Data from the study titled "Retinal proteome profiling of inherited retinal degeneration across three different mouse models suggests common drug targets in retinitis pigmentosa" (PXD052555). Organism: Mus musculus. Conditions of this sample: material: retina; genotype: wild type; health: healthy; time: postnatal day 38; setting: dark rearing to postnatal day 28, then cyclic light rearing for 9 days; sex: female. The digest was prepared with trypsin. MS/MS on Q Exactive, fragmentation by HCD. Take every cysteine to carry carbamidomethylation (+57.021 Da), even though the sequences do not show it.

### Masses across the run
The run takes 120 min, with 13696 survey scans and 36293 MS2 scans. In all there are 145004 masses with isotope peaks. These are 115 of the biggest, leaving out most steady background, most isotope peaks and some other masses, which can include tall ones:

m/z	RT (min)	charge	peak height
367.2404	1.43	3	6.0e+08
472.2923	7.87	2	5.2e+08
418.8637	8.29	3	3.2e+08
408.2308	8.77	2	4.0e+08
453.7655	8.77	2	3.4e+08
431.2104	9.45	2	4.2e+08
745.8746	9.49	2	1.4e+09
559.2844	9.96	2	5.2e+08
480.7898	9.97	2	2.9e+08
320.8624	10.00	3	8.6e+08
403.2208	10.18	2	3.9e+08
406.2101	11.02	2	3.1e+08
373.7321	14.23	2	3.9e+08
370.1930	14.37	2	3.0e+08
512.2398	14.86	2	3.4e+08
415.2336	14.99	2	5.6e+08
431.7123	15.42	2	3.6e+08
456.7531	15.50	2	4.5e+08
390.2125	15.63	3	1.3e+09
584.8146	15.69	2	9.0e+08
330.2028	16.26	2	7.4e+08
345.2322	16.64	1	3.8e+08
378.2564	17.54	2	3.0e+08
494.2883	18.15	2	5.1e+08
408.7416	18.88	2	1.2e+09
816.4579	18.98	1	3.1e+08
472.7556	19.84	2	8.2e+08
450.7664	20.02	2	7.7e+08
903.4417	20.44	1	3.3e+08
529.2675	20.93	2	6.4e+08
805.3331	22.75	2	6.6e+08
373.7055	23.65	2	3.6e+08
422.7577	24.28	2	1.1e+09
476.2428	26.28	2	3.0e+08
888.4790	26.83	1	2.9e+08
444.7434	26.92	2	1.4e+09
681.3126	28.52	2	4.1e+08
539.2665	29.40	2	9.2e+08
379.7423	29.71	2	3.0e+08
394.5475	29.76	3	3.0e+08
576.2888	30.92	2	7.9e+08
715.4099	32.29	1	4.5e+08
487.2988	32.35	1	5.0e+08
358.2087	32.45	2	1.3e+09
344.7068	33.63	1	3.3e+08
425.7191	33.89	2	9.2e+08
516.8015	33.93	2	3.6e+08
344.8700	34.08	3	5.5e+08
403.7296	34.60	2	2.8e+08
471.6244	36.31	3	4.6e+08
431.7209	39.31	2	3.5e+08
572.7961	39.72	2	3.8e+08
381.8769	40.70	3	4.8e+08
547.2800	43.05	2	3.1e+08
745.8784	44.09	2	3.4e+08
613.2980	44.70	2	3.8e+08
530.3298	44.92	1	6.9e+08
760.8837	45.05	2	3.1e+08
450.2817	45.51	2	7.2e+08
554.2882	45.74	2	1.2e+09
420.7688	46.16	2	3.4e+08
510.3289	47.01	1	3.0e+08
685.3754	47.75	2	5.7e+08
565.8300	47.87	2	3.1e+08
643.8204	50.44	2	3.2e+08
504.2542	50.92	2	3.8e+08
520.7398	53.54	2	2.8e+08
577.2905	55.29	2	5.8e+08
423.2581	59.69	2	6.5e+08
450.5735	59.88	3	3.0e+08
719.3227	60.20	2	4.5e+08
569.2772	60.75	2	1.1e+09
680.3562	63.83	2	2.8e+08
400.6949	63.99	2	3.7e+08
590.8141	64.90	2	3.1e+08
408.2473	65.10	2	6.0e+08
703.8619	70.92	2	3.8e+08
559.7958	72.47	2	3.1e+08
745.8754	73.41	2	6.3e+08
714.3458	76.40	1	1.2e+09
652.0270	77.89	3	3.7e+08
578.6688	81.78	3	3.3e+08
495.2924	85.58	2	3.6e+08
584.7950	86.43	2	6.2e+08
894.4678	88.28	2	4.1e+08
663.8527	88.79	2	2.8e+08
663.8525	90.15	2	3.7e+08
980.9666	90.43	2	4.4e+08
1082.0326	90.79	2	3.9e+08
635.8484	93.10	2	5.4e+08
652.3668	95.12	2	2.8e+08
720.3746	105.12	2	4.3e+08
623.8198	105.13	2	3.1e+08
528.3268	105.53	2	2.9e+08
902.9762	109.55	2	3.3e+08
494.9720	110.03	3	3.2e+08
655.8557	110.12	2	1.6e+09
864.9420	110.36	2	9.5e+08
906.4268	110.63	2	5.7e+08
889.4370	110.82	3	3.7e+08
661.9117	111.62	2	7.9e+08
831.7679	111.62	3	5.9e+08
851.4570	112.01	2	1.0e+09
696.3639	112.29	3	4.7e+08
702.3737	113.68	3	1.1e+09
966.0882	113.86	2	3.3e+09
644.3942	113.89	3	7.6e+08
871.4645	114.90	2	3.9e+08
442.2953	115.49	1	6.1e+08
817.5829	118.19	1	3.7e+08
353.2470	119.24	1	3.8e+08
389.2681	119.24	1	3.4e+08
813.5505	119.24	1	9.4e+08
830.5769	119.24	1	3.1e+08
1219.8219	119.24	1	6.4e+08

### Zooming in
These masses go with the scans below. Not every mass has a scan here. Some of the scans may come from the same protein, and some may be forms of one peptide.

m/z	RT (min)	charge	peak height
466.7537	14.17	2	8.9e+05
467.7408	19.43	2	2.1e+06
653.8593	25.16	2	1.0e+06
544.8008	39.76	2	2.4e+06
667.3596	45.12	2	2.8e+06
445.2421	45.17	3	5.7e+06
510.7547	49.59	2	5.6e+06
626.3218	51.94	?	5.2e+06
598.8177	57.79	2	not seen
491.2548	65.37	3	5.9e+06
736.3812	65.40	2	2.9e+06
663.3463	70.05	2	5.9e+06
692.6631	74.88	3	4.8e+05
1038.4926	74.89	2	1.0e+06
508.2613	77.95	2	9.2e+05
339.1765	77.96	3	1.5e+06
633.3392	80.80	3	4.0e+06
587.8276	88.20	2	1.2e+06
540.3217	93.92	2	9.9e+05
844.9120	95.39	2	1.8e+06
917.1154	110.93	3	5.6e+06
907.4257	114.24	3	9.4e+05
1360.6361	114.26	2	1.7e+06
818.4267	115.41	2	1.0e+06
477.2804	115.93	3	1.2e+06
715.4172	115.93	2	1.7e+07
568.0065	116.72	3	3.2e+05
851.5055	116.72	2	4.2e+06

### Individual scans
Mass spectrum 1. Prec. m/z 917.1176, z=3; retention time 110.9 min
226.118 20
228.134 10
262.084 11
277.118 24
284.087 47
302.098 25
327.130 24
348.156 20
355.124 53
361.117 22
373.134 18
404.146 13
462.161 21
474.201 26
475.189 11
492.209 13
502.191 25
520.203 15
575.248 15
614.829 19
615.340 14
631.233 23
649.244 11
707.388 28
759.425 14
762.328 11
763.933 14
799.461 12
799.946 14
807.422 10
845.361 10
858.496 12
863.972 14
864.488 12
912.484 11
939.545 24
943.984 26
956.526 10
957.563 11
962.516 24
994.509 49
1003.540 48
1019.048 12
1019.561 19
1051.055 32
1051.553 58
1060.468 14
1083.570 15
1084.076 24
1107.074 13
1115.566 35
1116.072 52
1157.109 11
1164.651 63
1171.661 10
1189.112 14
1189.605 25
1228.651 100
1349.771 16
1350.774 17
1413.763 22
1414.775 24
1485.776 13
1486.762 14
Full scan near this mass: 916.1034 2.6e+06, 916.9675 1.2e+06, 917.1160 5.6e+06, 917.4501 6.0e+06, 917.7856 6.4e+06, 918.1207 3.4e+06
Peptide: EGDAFELTCEAIGKPQPVM(ox)VTWVR (secure)
Protein: Cell adhesion molecule 1 (Cadm1, Q8R5M8)
Ions assigned:
226.118	int PQ
262.084	int TC
277.118	int FE
284.087	b3-H2O
302.098	b3
355.124	b4-H2O
361.117	int CEA
373.134	b4
474.201	int CEAI
492.209	a5
502.191	b5-H2O
520.203	b5
614.829	y10(2+)
631.233	b6-H2O
649.244	b6
707.388	y12(2+)
762.328	b7
763.933	y13(2+)
799.461	y14(2+)
807.422	y6
845.361	b8-H2O
863.972	y15(2+)
939.545	y8-CH4SO
943.984	y16(2+)
962.516	y17-CH4SO(2+)
994.509	y17(2+)
1003.540	y8
1019.048	y18-CH4SO(2+)
1051.055	y18(2+)
1051.553	y18(2+) 13C
1083.570	y19-CH4SO(2+)
1084.076	y19-CH4SO(2+) 13C
1107.074	y19-NH3(2+)
1115.566	y19(2+)
1116.072	y19(2+) 13C
1157.109	y20-CH4SO(2+)
1164.651	y10-CH4SO
1189.112	y20(2+)
1189.605	y20(2+) 13C
1228.651	y10
1349.771	y12-CH4SO
1350.774	y12-CH4SO 13C
1413.763	y12
1414.775	y12 13C
Probably co-isolated: M(ox)SINAEDVVVGDLVEVK, 2+, precursor 916.97. Ions: b3 348.156, y7 759.425, y8 858.496, y9 957.563, y11 1171.661, y14 1485.776

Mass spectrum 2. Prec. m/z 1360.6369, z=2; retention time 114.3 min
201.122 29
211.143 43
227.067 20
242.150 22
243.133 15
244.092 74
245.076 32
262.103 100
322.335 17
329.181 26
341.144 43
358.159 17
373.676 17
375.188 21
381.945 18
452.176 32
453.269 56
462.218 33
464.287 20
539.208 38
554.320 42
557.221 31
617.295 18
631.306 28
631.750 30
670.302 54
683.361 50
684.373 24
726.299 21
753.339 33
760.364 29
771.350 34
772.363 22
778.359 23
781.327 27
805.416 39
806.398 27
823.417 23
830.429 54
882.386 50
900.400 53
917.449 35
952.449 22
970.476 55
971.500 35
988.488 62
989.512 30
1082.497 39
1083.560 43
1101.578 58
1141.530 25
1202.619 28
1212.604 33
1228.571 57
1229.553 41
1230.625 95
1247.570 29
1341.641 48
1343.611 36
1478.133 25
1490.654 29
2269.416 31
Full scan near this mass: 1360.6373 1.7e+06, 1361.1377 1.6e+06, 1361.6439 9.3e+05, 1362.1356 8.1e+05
Peptide: PLIETEFSALEEPGGESELTESLQD (secure)
Protein: Cyclic nucleotide-gated channel alpha-1 (Cnga1, P29974)
Ions assigned:
201.122	int SL
211.143	b2
242.150	int LQ
243.133	int IE
244.092	y2-H2O
245.076	y2-NH3
262.103	y2
329.181	int SLQ
341.144	int EPGG
358.159	y3-NH3
375.188	y3
453.269	b4
462.218	y4
554.320	b5
557.221	int PGGESE
683.361	b6
830.429	b7
917.449	b8
970.476	b9-H2O
988.488	b9
1083.560	b10-H2O
1101.578	b10
1212.604	b11-H2O
1230.625	b11
1341.641	b12-H2O
1343.611	y13-H2O
1490.654	y14

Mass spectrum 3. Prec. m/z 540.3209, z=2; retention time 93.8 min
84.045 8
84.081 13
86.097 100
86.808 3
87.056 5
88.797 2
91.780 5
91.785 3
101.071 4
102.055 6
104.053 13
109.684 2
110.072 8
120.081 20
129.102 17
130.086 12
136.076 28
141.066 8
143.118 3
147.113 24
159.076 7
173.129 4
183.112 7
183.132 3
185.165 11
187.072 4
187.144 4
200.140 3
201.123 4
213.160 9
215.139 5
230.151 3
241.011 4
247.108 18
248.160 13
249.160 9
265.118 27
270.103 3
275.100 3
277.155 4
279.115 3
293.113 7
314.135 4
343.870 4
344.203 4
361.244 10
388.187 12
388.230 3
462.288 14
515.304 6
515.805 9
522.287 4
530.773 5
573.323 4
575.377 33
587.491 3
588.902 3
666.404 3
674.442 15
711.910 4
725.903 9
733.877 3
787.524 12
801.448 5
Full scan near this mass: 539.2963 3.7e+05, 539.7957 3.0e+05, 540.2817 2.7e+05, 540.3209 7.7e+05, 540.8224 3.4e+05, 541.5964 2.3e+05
Peptide: EYLVLTLTK (secure)
Protein: Phosphatidylinositol 3,4,5-trisphosphate 3-phosphatase and dual-specificity protein phosphatase PTEN (Pten, O08586)
Ions assigned:
84.045	immonium E-H2O
84.081	immonium K-NH3
86.097	immonium L/I
102.055	a1
129.102	y1-H2O
130.086	y1-NH3
136.076	immonium Y
147.113	y1
185.165	int LV-CO
187.144	int LT-CO
213.160	int LV
215.139	int LT
230.151	y2-H2O
248.160	y2
249.160	int YL-CO
265.118	a2
275.100	b2-H2O
277.155	int YL
293.113	b2
361.244	y3
388.187	b3-H2O
462.288	y4
575.377	y5
674.442	y6
787.524	y7

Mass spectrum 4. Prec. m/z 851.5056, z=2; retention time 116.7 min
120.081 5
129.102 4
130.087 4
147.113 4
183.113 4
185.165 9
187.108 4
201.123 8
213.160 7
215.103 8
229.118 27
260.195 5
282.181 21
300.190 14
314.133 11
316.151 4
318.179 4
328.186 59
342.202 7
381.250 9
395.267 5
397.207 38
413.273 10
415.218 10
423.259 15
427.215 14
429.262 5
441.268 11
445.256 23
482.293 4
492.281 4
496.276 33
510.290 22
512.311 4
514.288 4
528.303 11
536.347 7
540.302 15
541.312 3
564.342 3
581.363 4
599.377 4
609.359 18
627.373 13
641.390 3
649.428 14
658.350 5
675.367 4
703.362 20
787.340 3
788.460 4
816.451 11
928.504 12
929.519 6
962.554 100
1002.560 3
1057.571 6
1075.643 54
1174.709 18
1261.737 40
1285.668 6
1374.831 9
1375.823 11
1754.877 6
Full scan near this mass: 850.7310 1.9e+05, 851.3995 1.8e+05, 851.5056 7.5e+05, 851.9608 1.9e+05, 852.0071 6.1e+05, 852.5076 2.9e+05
Peptide: LDVLSVIPTDLLYIK (secure)
Protein: Cyclic nucleotide-gated channel alpha-1 (Cnga1, P29974)
Ions assigned:
129.102	y1-H2O
130.087	y1-NH3
147.113	y1
185.165	int VL-CO
187.108	int SV
201.123	a2
213.160	int VL
215.103	int DV
229.118	b2
260.195	y2
300.190	a3
314.133	int PTD
328.186	b3
342.202	int DLL
413.273	a4
415.218	int DVLS
423.259	y3
427.215	int IPTD
441.268	b4
510.290	b5-H2O
528.303	b5
536.347	y4
540.302	int PTDLL
599.377	a6
609.359	b6-H2O
627.373	b6
649.428	y5
703.362	int PTDLLY
962.554	y8
1075.643	y9
1174.709	y10
1261.737	y11
1374.831	y12
1375.823	y12 13C

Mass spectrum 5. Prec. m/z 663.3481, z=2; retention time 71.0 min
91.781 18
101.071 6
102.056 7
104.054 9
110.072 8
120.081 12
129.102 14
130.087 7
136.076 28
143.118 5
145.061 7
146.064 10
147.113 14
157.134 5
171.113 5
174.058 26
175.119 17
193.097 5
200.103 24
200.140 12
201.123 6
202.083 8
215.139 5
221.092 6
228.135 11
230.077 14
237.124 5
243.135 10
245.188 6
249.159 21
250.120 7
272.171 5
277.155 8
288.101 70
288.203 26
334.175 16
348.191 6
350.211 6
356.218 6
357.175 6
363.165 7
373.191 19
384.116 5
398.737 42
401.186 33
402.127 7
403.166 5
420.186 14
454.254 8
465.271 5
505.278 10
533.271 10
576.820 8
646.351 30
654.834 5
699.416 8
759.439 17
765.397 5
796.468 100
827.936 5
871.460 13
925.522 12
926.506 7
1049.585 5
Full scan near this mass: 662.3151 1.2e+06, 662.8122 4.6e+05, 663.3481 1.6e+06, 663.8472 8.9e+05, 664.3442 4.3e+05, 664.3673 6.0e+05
Peptide: (ac)-MNLEPPKGEIR (secure)
Protein: Retinal rod rhodopsin-sensitive cGMP 3',5'-cyclic phosphodiesterase subunit gamma (Pde6g, P09174)
Ions assigned:
102.056	immonium E
104.054	immonium M
146.064	a1
174.058	b1
175.119	y1
200.140	int NL-CO
215.139	int LE-CO
228.135	int NL
243.135	int LE
288.101	b2
288.203	y2
350.211	y6(2+)
357.175	int NLE
373.191	a3
398.737	y7(2+)
401.186	b3
454.254	y8-H2O(2+)
576.820	y10(2+)
654.834	precursor-NH3(2+)
699.416	y6
796.468	y7

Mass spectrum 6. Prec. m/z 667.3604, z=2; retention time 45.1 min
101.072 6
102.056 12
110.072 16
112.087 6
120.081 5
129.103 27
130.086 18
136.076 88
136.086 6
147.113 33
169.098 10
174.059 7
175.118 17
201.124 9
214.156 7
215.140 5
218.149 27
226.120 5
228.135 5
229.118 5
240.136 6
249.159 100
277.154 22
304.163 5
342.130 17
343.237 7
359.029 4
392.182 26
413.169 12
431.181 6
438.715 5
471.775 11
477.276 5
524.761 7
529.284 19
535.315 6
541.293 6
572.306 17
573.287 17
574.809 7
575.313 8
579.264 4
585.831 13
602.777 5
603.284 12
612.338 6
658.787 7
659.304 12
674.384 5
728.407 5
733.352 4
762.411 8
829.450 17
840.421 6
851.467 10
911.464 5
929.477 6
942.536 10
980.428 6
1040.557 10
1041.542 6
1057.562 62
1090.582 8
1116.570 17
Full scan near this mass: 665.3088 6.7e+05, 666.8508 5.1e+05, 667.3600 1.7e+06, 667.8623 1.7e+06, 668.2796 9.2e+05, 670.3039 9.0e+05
Peptide: YIDITRPQEAK (secure)
Protein: Reticulon-1 (Rtn1, Q8K0T0)
Ions assigned:
101.072	immonium Q
102.056	immonium E
112.087	immonium R-NH3
129.103	y1-H2O
130.086	y1-NH3
136.076	immonium Y
147.113	y1
201.124	y2-NH3
215.140	int IT
218.149	y2
226.120	int PQ
229.118	int ID
249.159	a2
277.154	b2
392.182	b3
471.775	y8(2+)
529.284	y9(2+)
572.306	y5
585.831	y10(2+)
728.407	y6
762.411	b6
829.450	y7
942.536	y8
1057.562	y9
1116.570	b9

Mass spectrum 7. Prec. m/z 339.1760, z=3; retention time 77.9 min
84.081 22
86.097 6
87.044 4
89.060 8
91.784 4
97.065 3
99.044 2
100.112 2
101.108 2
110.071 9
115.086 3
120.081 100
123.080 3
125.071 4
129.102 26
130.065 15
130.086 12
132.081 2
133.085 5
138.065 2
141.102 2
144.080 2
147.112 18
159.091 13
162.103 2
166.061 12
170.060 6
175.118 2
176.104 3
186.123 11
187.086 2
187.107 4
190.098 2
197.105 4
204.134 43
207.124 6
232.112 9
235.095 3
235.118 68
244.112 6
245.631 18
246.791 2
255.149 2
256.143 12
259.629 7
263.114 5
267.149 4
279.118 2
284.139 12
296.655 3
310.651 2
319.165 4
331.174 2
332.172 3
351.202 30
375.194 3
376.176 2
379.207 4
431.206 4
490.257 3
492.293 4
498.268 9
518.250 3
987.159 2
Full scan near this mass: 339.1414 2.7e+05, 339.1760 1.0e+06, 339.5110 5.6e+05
Peptide: PHPWFFGK (secure)
Protein: Growth factor receptor-bound protein 2 (Grb2, Q60631)
Ions assigned:
84.081	immonium K-NH3
101.108	immonium K
110.071	immonium H
120.081	immonium F
129.102	y1-H2O
130.086	y1-NH3
147.112	y1
159.091	immonium W
176.104	y3(2+)
186.123	y2-H2O
187.107	y2-NH3
204.134	y2
207.124	a2
235.118	b2
256.143	int PW-CO
259.629	b4(2+)
284.139	int PW
332.172	b3
351.202	y3
431.206	int PWF
490.257	a4
498.268	y4
518.250	b4

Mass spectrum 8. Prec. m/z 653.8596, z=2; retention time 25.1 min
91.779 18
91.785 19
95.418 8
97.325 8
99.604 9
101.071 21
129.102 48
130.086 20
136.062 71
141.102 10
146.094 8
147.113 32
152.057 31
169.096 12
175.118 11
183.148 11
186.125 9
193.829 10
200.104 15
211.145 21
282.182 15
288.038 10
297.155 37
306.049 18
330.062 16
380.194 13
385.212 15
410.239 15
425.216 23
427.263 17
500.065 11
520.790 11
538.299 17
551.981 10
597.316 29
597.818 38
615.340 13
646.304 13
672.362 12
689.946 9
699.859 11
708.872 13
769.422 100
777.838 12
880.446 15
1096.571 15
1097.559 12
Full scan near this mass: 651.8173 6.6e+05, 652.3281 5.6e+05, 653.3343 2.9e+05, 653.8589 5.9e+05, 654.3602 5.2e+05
Peptide: LPAQQPGPQTAAK (secure)
Protein: Protein piccolo (Pclo, Q9QYX7)
Ions assigned:
101.071	immonium Q
129.102	y1-H2O
130.086	y1-NH3
147.113	y1
183.148	a2
211.145	b2
282.182	b3
297.155	int PAQ
380.194	int QPGP
385.212	y8(2+)
410.239	b4
425.216	int PAQQ
538.299	b5
597.316	y12(2+)
597.818	y12(2+) 13C
615.340	y6
672.362	y7
769.422	y8
880.446	y9-NH3
1096.571	y11

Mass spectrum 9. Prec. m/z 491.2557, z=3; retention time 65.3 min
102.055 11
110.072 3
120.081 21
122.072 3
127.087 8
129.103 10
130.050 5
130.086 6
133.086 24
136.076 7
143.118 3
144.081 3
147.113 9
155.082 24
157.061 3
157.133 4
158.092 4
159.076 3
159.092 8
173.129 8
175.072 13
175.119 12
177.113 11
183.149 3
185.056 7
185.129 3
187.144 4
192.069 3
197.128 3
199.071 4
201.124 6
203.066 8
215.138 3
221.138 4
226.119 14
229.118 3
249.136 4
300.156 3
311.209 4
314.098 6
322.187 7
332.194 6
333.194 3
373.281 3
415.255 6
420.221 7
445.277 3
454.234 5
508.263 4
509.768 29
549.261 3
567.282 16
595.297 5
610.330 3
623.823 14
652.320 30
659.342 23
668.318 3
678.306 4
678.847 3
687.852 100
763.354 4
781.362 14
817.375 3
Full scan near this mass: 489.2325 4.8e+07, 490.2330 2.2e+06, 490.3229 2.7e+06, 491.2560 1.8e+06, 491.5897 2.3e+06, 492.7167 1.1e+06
Peptide: PGALDAIREETGSR (secure)
Protein: Reticulon-1 (Rtn1, Q8K0T0)
Ions assigned:
102.055	immonium E
127.087	a2
155.082	b2
157.133	int AL-CO
158.092	y1-NH3
159.076	int TG
175.119	y1
185.129	int AL
201.124	int LD-CO
226.119	b3
229.118	int LD
300.156	int ALD
420.221	y4
454.234	b5
509.768	y9(2+)
549.261	y5
567.282	y10(2+)
623.823	y11(2+)
659.342	y12(2+)
678.306	y6
678.847	y13-H2O(2+)
687.852	y13(2+)
817.375	y7-NH3

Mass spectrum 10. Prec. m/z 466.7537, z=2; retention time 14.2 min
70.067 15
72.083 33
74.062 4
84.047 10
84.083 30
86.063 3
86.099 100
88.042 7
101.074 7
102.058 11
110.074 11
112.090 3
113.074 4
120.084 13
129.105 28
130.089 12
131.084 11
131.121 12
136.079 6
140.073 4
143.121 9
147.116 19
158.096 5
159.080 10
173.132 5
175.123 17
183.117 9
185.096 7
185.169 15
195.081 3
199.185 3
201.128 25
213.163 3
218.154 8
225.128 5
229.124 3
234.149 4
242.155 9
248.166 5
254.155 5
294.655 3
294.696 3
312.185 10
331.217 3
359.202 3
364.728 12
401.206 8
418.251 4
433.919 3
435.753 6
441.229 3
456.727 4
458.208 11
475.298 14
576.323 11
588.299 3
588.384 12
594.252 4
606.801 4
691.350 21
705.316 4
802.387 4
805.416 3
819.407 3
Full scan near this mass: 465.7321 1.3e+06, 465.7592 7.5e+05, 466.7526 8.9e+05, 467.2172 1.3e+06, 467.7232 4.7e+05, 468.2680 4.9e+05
Peptide: IQDCLRK (favoured)
Protein: Tudor domain-containing protein 5 (Tdrd5, Q5VCS6), if the peptide is right
Ions assigned:
86.099	immonium L/I
401.206	y6-H2O(2+)
576.323	y4
691.350	y5
802.387	y6-NH3
819.407	y6

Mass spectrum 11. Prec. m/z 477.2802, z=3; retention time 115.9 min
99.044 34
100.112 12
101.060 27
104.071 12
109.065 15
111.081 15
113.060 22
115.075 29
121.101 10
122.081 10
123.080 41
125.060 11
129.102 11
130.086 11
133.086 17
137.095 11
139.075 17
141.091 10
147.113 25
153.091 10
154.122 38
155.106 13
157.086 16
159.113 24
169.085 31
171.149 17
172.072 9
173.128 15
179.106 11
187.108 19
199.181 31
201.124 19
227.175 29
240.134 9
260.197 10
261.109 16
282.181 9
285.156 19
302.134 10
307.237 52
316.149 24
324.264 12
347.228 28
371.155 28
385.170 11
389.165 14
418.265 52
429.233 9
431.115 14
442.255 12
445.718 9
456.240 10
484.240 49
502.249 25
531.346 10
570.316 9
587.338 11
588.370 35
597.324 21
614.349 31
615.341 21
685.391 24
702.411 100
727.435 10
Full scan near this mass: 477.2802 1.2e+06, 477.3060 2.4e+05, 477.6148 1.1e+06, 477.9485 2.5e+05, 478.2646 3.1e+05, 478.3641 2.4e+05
Peptide: ISVSDLINGIASLK (secure)
Protein: Leukocyte surface antigen CD47 (Cd47, Q61735)
Ions assigned:
129.102	y1-H2O
130.086	y1-NH3
147.113	y1
173.128	a2
201.124	b2
260.197	y2
282.181	b3-H2O
285.156	int ING
302.134	int VSD
316.149	int SDL
347.228	y3
389.165	int SVSD
418.265	y4
429.233	int SDLI
456.240	int DLIN
484.240	b5-H2O
502.249	b5
531.346	y5
588.370	y6
597.324	b6-H2O
685.391	y7-NH3
702.411	y7

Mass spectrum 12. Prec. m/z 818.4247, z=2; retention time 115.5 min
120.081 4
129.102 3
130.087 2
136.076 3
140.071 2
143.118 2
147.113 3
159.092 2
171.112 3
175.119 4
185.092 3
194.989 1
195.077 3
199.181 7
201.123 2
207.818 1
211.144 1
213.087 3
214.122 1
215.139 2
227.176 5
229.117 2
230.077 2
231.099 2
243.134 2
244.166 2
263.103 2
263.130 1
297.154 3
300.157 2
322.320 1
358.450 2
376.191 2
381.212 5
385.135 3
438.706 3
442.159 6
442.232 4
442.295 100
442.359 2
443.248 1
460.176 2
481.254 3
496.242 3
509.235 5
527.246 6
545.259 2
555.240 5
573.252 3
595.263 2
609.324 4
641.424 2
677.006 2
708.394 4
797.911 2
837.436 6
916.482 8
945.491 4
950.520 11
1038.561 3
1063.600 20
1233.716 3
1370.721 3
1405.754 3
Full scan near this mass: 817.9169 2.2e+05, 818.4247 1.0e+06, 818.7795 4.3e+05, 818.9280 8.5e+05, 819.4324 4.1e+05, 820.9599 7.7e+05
Peptide: ETGDGIILEVLDAYK (secure)
Protein: Protein piccolo (Pclo, Q9QYX7)
Ions assigned:
129.102	y1-H2O
130.087	y1-NH3
136.076	immonium Y
147.113	y1
213.087	b2-H2O
230.077	int GDG
231.099	b2
300.157	int LDA
381.212	y3
385.135	b4-H2O
442.159	b5-H2O
460.176	b5
496.242	y4
545.259	a6
555.240	b6-H2O
573.252	b6
609.324	y5
708.394	y6
837.436	y7
950.520	y8
1063.600	y9
1233.716	y11
1405.754	y13

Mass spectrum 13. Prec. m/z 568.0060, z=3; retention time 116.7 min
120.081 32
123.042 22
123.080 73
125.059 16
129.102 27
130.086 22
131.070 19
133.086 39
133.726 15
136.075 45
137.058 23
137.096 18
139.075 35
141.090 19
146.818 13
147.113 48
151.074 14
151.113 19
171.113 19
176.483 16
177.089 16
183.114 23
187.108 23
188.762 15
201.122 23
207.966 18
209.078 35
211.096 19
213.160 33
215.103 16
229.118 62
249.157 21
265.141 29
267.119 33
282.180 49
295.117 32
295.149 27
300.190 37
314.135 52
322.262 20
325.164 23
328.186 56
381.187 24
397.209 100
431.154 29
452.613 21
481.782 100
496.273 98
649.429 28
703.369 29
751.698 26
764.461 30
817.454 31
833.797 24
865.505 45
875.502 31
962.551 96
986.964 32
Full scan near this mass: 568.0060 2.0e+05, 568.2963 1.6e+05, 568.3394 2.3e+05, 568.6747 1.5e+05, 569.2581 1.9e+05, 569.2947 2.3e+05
Same neutral mass as scan 4, in a different charge state and at about the same time. Recurring here: that scan's b2, b3, y1, y5 and y8.
Peptide: LDVLSVIPTDLLYIK (secure)
Protein: Cyclic nucleotide-gated channel alpha-1 (Cnga1, P29974)
Ions assigned:
129.102	y1-H2O
130.086	y1-NH3
136.075	immonium Y
147.113	y1
201.122	a2
229.118	b2
300.190	a3
314.135	int PTD
328.186	b3
481.782	y8(2+)
649.429	y5
703.369	int PTDLLY
764.461	y6
865.505	y7
962.551	y8

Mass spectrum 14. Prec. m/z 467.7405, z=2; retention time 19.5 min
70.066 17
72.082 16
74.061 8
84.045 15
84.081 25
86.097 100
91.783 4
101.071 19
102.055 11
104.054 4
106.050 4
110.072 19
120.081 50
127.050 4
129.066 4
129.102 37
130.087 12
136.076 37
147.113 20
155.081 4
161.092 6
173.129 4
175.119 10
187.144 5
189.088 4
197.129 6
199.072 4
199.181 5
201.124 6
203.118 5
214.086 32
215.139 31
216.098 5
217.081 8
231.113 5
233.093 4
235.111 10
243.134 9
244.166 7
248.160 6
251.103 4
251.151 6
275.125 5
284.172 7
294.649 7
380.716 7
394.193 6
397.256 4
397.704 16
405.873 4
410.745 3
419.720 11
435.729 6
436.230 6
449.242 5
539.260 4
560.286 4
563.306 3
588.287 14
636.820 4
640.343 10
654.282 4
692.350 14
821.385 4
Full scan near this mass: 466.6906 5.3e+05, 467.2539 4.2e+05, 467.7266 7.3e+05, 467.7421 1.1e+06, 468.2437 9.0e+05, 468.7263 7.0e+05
Peptide: LEESEVTK (secure)
Protein: Protein piccolo (Pclo, Q9QYX7)
Ions assigned:
72.082	immonium V
74.061	immonium T
84.045	immonium E-H2O
84.081	immonium K-NH3
86.097	immonium L/I
102.055	immonium E
129.102	y1-H2O
130.087	y1-NH3
147.113	y1
215.139	a2
243.134	b2
248.160	y2
563.306	y5
692.350	y6
821.385	y7

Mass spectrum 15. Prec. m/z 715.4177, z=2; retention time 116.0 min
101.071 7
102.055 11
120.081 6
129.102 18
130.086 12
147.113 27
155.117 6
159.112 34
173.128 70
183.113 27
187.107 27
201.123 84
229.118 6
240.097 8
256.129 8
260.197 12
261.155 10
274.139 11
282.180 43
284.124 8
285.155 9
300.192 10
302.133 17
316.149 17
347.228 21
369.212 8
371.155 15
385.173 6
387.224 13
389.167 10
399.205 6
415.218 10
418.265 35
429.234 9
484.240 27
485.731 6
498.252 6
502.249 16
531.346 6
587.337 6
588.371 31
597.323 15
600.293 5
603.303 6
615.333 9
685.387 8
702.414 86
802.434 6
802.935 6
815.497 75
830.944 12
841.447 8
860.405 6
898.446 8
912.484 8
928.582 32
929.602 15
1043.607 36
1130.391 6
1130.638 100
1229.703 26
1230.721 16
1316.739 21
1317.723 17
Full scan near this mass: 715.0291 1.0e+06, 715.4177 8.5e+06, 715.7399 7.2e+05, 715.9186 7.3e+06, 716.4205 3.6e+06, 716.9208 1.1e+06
Same neutral mass as scan 11, at another charge and at about the same time. Recurring here: scan 11's b5, y1, y2, y3, y4, y5, y6 and y7.
Peptide: ISVSDLINGIASLK (secure)
Protein: Leukocyte surface antigen CD47 (Cd47, Q61735)
Ions assigned:
129.102	y1-H2O
130.086	y1-NH3
147.113	y1
159.112	int SV-CO
173.128	a2
183.113	b2-H2O
187.107	int SV
201.123	b2
229.118	int DL
256.129	int SVS-H2O
260.197	y2
274.139	int SVS
282.180	b3-H2O
284.124	int VSD-H2O
285.155	int ING
300.192	b3
302.133	int VSD
316.149	int SDL
347.228	y3
369.212	b4-H2O
387.224	b4
389.167	int SVSD
415.218	int VSDL
418.265	y4
429.234	int SDLI
484.240	b5-H2O
502.249	b5
531.346	y5
587.337	a6
588.371	y6
597.323	b6-H2O
615.333	b6
685.387	y7-NH3
702.414	y7
815.497	y8
928.582	y9
1043.607	y10
1130.638	y11
1229.703	y12
1316.739	y13

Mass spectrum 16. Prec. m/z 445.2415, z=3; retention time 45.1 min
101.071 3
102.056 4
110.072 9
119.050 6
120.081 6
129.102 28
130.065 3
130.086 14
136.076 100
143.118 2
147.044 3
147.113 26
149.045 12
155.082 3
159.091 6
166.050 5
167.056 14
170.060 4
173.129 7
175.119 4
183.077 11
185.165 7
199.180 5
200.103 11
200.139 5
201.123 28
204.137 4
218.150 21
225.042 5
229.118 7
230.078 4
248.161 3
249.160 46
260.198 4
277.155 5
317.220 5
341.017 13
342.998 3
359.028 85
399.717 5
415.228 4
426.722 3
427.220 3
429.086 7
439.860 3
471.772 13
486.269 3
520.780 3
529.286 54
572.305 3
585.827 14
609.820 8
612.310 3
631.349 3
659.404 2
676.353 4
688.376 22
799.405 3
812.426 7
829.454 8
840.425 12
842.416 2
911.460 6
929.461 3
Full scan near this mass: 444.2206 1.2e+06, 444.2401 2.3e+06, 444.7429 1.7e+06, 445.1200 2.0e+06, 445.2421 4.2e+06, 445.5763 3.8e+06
The same neutral mass as scan 6, in a different charge state and at about the same time. Recurring here: that scan's b2, y1, y2, y5, y7, y8(2+), y9(2+) and y10(2+).
Peptide: YIDITRPQEAK (secure)
Protein: Reticulon-1 (Rtn1, Q8K0T0)
Ions assigned:
101.071	immonium Q
102.056	immonium E
129.102	y1-H2O
130.086	y1-NH3
136.076	immonium Y
147.113	y1
200.139	y2-H2O
201.123	y2-NH3
218.150	y2
229.118	int ID
249.160	a2
277.155	b2
415.228	y7(2+)
471.772	y8(2+)
486.269	int DITR
529.286	y9(2+)
572.305	y5
585.827	y10(2+)
812.426	y7-NH3
829.454	y7

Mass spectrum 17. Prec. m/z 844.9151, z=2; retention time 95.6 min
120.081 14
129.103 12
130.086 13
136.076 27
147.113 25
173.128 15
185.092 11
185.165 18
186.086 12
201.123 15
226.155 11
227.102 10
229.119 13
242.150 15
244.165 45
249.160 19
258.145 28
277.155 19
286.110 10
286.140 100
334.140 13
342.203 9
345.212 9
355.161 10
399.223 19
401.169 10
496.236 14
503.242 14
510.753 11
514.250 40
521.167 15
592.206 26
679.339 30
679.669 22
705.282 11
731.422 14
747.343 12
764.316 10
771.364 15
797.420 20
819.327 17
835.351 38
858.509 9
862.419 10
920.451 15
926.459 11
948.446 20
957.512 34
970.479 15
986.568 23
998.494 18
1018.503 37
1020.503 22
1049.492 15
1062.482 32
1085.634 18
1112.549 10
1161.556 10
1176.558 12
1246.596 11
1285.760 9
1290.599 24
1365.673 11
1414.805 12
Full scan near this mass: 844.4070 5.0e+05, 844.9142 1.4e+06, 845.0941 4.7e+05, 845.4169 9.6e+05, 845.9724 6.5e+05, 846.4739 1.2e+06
Peptide: DGLLDINIANM(ox)GSDPK (secure)
Protein: Cyclic nucleotide-gated channel alpha-1 (Cnga1, P29974)
Ions assigned:
129.103	y1-H2O
130.086	y1-NH3
147.113	y1
226.155	y2-H2O
244.165	y2
258.145	a3
286.140	b3
342.203	int LLD
399.223	b4
496.236	b5-H2O
503.242	y5
514.250	b5
764.316	y7
771.364	y8-CH4SO
948.446	y9
998.494	y10-CH4SO
1062.482	y10
1290.599	y12

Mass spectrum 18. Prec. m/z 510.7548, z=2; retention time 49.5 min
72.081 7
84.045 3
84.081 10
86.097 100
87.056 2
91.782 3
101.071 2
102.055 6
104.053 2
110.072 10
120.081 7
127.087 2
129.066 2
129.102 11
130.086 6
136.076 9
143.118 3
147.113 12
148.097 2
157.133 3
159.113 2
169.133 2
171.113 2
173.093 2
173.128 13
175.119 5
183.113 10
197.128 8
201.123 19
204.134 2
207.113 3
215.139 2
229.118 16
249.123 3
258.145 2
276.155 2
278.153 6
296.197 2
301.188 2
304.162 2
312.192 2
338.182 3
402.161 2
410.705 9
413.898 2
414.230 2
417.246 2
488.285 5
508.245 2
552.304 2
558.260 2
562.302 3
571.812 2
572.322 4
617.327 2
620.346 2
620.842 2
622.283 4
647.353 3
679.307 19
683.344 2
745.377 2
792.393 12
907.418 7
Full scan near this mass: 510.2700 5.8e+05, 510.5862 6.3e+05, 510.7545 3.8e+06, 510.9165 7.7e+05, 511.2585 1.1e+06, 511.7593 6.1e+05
Peptide: LDIGNTEMK (secure)
Protein: B-cell receptor-associated protein 31 (Bcap31, Q61335)
Ions assigned:
84.045	immonium E-H2O
84.081	immonium K-NH3
86.097	immonium L/I
87.056	immonium N
102.055	immonium E
104.053	immonium M
129.102	y1-H2O
130.086	y1-NH3
143.118	int IG-CO
147.113	y1
171.113	int IG
201.123	a2
229.118	b2
278.153	y2
402.161	int GNTE
508.245	y4
622.283	y5
679.307	y6
792.393	y7
907.418	y8

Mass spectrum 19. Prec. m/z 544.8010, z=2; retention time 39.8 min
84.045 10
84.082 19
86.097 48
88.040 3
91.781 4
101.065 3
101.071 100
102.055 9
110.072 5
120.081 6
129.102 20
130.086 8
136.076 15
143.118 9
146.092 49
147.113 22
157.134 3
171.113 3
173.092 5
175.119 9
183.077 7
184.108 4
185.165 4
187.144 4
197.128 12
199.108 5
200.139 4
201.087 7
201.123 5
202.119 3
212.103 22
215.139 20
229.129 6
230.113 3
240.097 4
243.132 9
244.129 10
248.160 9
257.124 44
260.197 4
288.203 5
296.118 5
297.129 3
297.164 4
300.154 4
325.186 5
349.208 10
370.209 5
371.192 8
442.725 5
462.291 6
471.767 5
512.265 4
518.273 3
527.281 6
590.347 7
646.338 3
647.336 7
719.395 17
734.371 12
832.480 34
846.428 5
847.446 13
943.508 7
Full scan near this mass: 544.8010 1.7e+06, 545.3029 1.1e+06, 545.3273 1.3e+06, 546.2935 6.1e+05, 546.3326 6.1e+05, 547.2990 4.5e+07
Peptide: GAQISDLKEK (probable)
Protein: Ciliogenesis and planar polarity effector 1 (Cplane1, Q8CE72)
Ions assigned:
84.045	immonium E-H2O
84.082	immonium K-NH3
86.097	immonium L/I
88.040	immonium D
101.071	a2
102.055	immonium E
129.102	y1-H2O
130.086	y1-NH3
147.113	y1
201.123	int IS
229.129	a3
240.097	b3-NH3
257.124	b3
370.209	b4
471.767	y8-H2O(2+)
719.395	y6
832.480	y7
943.508	y8-NH3

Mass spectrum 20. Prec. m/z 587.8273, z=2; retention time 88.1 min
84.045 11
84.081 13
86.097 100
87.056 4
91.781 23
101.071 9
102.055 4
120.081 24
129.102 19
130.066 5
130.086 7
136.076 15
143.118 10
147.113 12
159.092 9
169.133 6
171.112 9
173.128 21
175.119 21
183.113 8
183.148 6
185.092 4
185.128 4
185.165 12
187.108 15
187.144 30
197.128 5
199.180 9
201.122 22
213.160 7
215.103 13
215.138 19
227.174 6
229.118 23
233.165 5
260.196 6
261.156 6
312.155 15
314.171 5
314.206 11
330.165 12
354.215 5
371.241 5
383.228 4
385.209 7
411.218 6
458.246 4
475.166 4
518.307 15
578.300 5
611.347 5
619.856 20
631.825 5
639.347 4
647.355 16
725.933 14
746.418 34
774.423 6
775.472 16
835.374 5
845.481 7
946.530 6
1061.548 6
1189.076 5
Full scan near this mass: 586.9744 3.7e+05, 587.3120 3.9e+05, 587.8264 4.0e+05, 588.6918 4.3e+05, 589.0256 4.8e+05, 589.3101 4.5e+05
Peptide: LDTVVEFPVR (secure)
Protein: Ubiquitin carboxyl-terminal hydrolase 4 (Usp4, P35123)
Ions assigned:
84.045	immonium E-H2O
86.097	immonium L/I
102.055	immonium E
120.081	immonium F
169.133	int PV-CO
175.119	y1
197.128	int PV
201.122	a2
229.118	b2
312.155	b3-H2O
330.165	b3
354.215	y3-NH3
371.241	y3
411.218	b4-H2O
518.307	y4
639.347	b6-H2O
647.355	y5
746.418	y6
845.481	y7
946.530	y8
1061.548	y9

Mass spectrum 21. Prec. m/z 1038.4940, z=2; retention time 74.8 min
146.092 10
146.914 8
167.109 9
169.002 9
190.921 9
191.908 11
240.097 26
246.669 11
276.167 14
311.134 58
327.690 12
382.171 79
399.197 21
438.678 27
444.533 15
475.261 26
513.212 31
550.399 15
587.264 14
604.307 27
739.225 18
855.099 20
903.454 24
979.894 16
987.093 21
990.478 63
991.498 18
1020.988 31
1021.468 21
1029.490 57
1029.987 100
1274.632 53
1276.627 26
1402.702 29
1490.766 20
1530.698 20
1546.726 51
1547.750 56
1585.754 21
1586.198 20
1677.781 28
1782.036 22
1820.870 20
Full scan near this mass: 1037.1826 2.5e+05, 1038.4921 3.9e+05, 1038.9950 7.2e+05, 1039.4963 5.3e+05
Peptide: QQAAMGSQGNLSAEVEQATR (secure)
Protein: V-type proton ATPase subunit G 2 (Atp6v1g2, Q9WTT4)
Ions assigned:
240.097	b2-NH3
276.167	y2
311.134	b3-NH3
382.171	b4-NH3
399.197	b4
475.261	y4
513.212	b5-NH3
587.264	b6
604.307	y5
903.454	y8
990.478	y9
1029.490	precursor-H2O(2+)
1029.987	precursor-NH3(2+)
1274.632	y12
1402.702	y13
1546.726	y15
1677.781	y16

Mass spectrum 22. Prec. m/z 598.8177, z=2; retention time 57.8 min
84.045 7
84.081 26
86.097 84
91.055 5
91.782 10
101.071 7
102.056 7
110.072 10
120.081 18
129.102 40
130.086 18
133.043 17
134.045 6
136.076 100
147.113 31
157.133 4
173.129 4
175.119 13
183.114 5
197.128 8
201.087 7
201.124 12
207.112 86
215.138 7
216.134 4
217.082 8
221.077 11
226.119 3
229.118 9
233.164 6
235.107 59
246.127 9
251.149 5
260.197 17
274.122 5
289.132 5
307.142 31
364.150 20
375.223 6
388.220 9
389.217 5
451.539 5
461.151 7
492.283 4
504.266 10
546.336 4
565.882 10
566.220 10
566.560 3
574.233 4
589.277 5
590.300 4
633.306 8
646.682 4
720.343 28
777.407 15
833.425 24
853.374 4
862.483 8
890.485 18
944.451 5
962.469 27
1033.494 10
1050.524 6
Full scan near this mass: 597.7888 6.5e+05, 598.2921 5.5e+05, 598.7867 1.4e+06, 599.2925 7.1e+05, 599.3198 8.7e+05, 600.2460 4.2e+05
Peptide: RLLYCALCK (secure)
Protein: Zinc finger protein 385A (Znf385a, Q8VD12)
Ions assigned:
84.081	immonium K-NH3
86.097	immonium L/I
129.102	y1-H2O
130.086	y1-NH3
133.043	immonium C(cam)
136.076	immonium Y
147.113	y1
289.132	y2-H2O
307.142	y2
546.336	b4
590.300	precursor-NH3(2+)
777.407	b6
890.485	b7
1033.494	b8-NH3
1050.524	b8
Probably co-isolated: YAELSEEDLK, 2+, precursor 598.79. Ions: b2 235.107, y2 260.197, b3 364.150, y3 375.223, y4 504.266, y5 633.306, y6 720.343, y7 833.425, y8 962.469

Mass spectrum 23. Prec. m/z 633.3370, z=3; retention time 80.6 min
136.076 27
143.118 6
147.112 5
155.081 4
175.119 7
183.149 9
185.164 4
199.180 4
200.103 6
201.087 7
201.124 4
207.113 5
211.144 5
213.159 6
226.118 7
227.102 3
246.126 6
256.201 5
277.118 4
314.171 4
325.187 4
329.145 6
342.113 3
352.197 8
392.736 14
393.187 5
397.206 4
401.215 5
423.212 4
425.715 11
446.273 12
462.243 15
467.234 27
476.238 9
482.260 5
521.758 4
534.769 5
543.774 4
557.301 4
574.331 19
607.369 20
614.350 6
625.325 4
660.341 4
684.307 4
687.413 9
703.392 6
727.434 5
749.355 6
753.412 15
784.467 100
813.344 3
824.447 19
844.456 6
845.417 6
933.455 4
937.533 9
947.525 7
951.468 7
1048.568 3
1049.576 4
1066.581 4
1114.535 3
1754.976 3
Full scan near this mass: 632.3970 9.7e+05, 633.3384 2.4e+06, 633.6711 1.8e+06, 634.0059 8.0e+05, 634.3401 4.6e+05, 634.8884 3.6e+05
Peptide: PQVHIQM(ox)TYPLQGLTR (secure)
Protein: Cell adhesion molecule 1 (Cadm1, Q8R5M8)
Ions assigned:
136.076	immonium Y
175.119	y1
183.149	int PL-CO
211.144	int PL
226.118	b2
325.187	b3
352.197	b6(2+)
392.736	y7(2+)
425.715	b7(2+)
446.273	y4
462.243	b4
467.234	b8-H2O(2+)
476.238	b8(2+)
557.301	y5-NH3
574.331	y5
687.413	y6
703.392	b6
784.467	y7
933.455	b8-H2O
947.525	y8
951.468	b8
1048.568	y9
1049.576	y9 13C
1114.535	b9

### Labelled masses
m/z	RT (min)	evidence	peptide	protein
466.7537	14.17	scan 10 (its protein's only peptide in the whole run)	IQDCLRK (uncertain)	Tdrd5, if the peptide is right (rests on one peptide)
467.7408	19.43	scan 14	LEESEVTK	Pclo
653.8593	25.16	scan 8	LPAQQPGPQTAAK	Pclo
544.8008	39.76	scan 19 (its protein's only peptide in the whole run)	GAQISDLKEK	Cplane1 (rests on one peptide)
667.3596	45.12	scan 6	YIDITRPQEAK	Rtn1
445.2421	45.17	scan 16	YIDITRPQEAK	Rtn1
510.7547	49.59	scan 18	LDIGNTEMK	Bcap31
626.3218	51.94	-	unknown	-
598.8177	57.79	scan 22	RLLYCALCK	Znf385a
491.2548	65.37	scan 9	PGALDAIREETGSR	Rtn1
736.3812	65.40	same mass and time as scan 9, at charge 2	PGALDAIREETGSR	Rtn1
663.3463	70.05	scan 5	(ac)-MNLEPPKGEIR	Pde6g
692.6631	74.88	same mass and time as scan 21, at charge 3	QQAAMGSQGNLSAEVEQATR	Atp6v1g2
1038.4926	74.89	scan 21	QQAAMGSQGNLSAEVEQATR	Atp6v1g2
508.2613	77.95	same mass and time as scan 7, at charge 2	PHPWFFGK	Grb2
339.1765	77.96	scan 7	PHPWFFGK	Grb2
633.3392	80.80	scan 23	PQVHIQM(ox)TYPLQGLTR	Cadm1
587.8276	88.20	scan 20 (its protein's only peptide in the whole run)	LDTVVEFPVR	Usp4 (rests on one peptide)
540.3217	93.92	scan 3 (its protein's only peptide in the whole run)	EYLVLTLTK	Pten (rests on one peptide)
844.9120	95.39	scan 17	DGLLDINIANM(ox)GSDPK	Cnga1
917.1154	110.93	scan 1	EGDAFELTCEAIGKPQPVM(ox)VTWVR	Cadm1
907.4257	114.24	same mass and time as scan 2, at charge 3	PLIETEFSALEEPGGESELTESLQD	Cnga1
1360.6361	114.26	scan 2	PLIETEFSALEEPGGESELTESLQD	Cnga1
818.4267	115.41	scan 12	ETGDGIILEVLDAYK	Pclo
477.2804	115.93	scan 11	ISVSDLINGIASLK	Cd47
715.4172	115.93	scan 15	ISVSDLINGIASLK	Cd47
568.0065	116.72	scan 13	LDVLSVIPTDLLYIK	Cnga1
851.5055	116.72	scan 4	LDVLSVIPTDLLYIK	Cnga1

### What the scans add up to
- Scans 1 and 23: 2 peptides of Cell adhesion molecule 1 (Cadm1, Q8R5M8). These scans cover residues 246-285 of its 456 residues.
- Scans 2, 4, 13 and 17: 3 peptides of Cyclic nucleotide-gated channel alpha-1 (Cnga1, P29974). These scans cover residues 240-254, 598-613 and 660-684 of its 684 residues.
- Scans 6, 9 and 16: 2 peptides of Reticulon-1 (Rtn1, Q8K0T0). These scans cover residues 196-206 and 492-505 of its 780 residues.
- Scans 8, 12 and 14: 3 peptides of Protein piccolo (Pclo, Q9QYX7). These scans cover residues 355-367, 1130-1137 and 2240-2254 of its 5068 residues.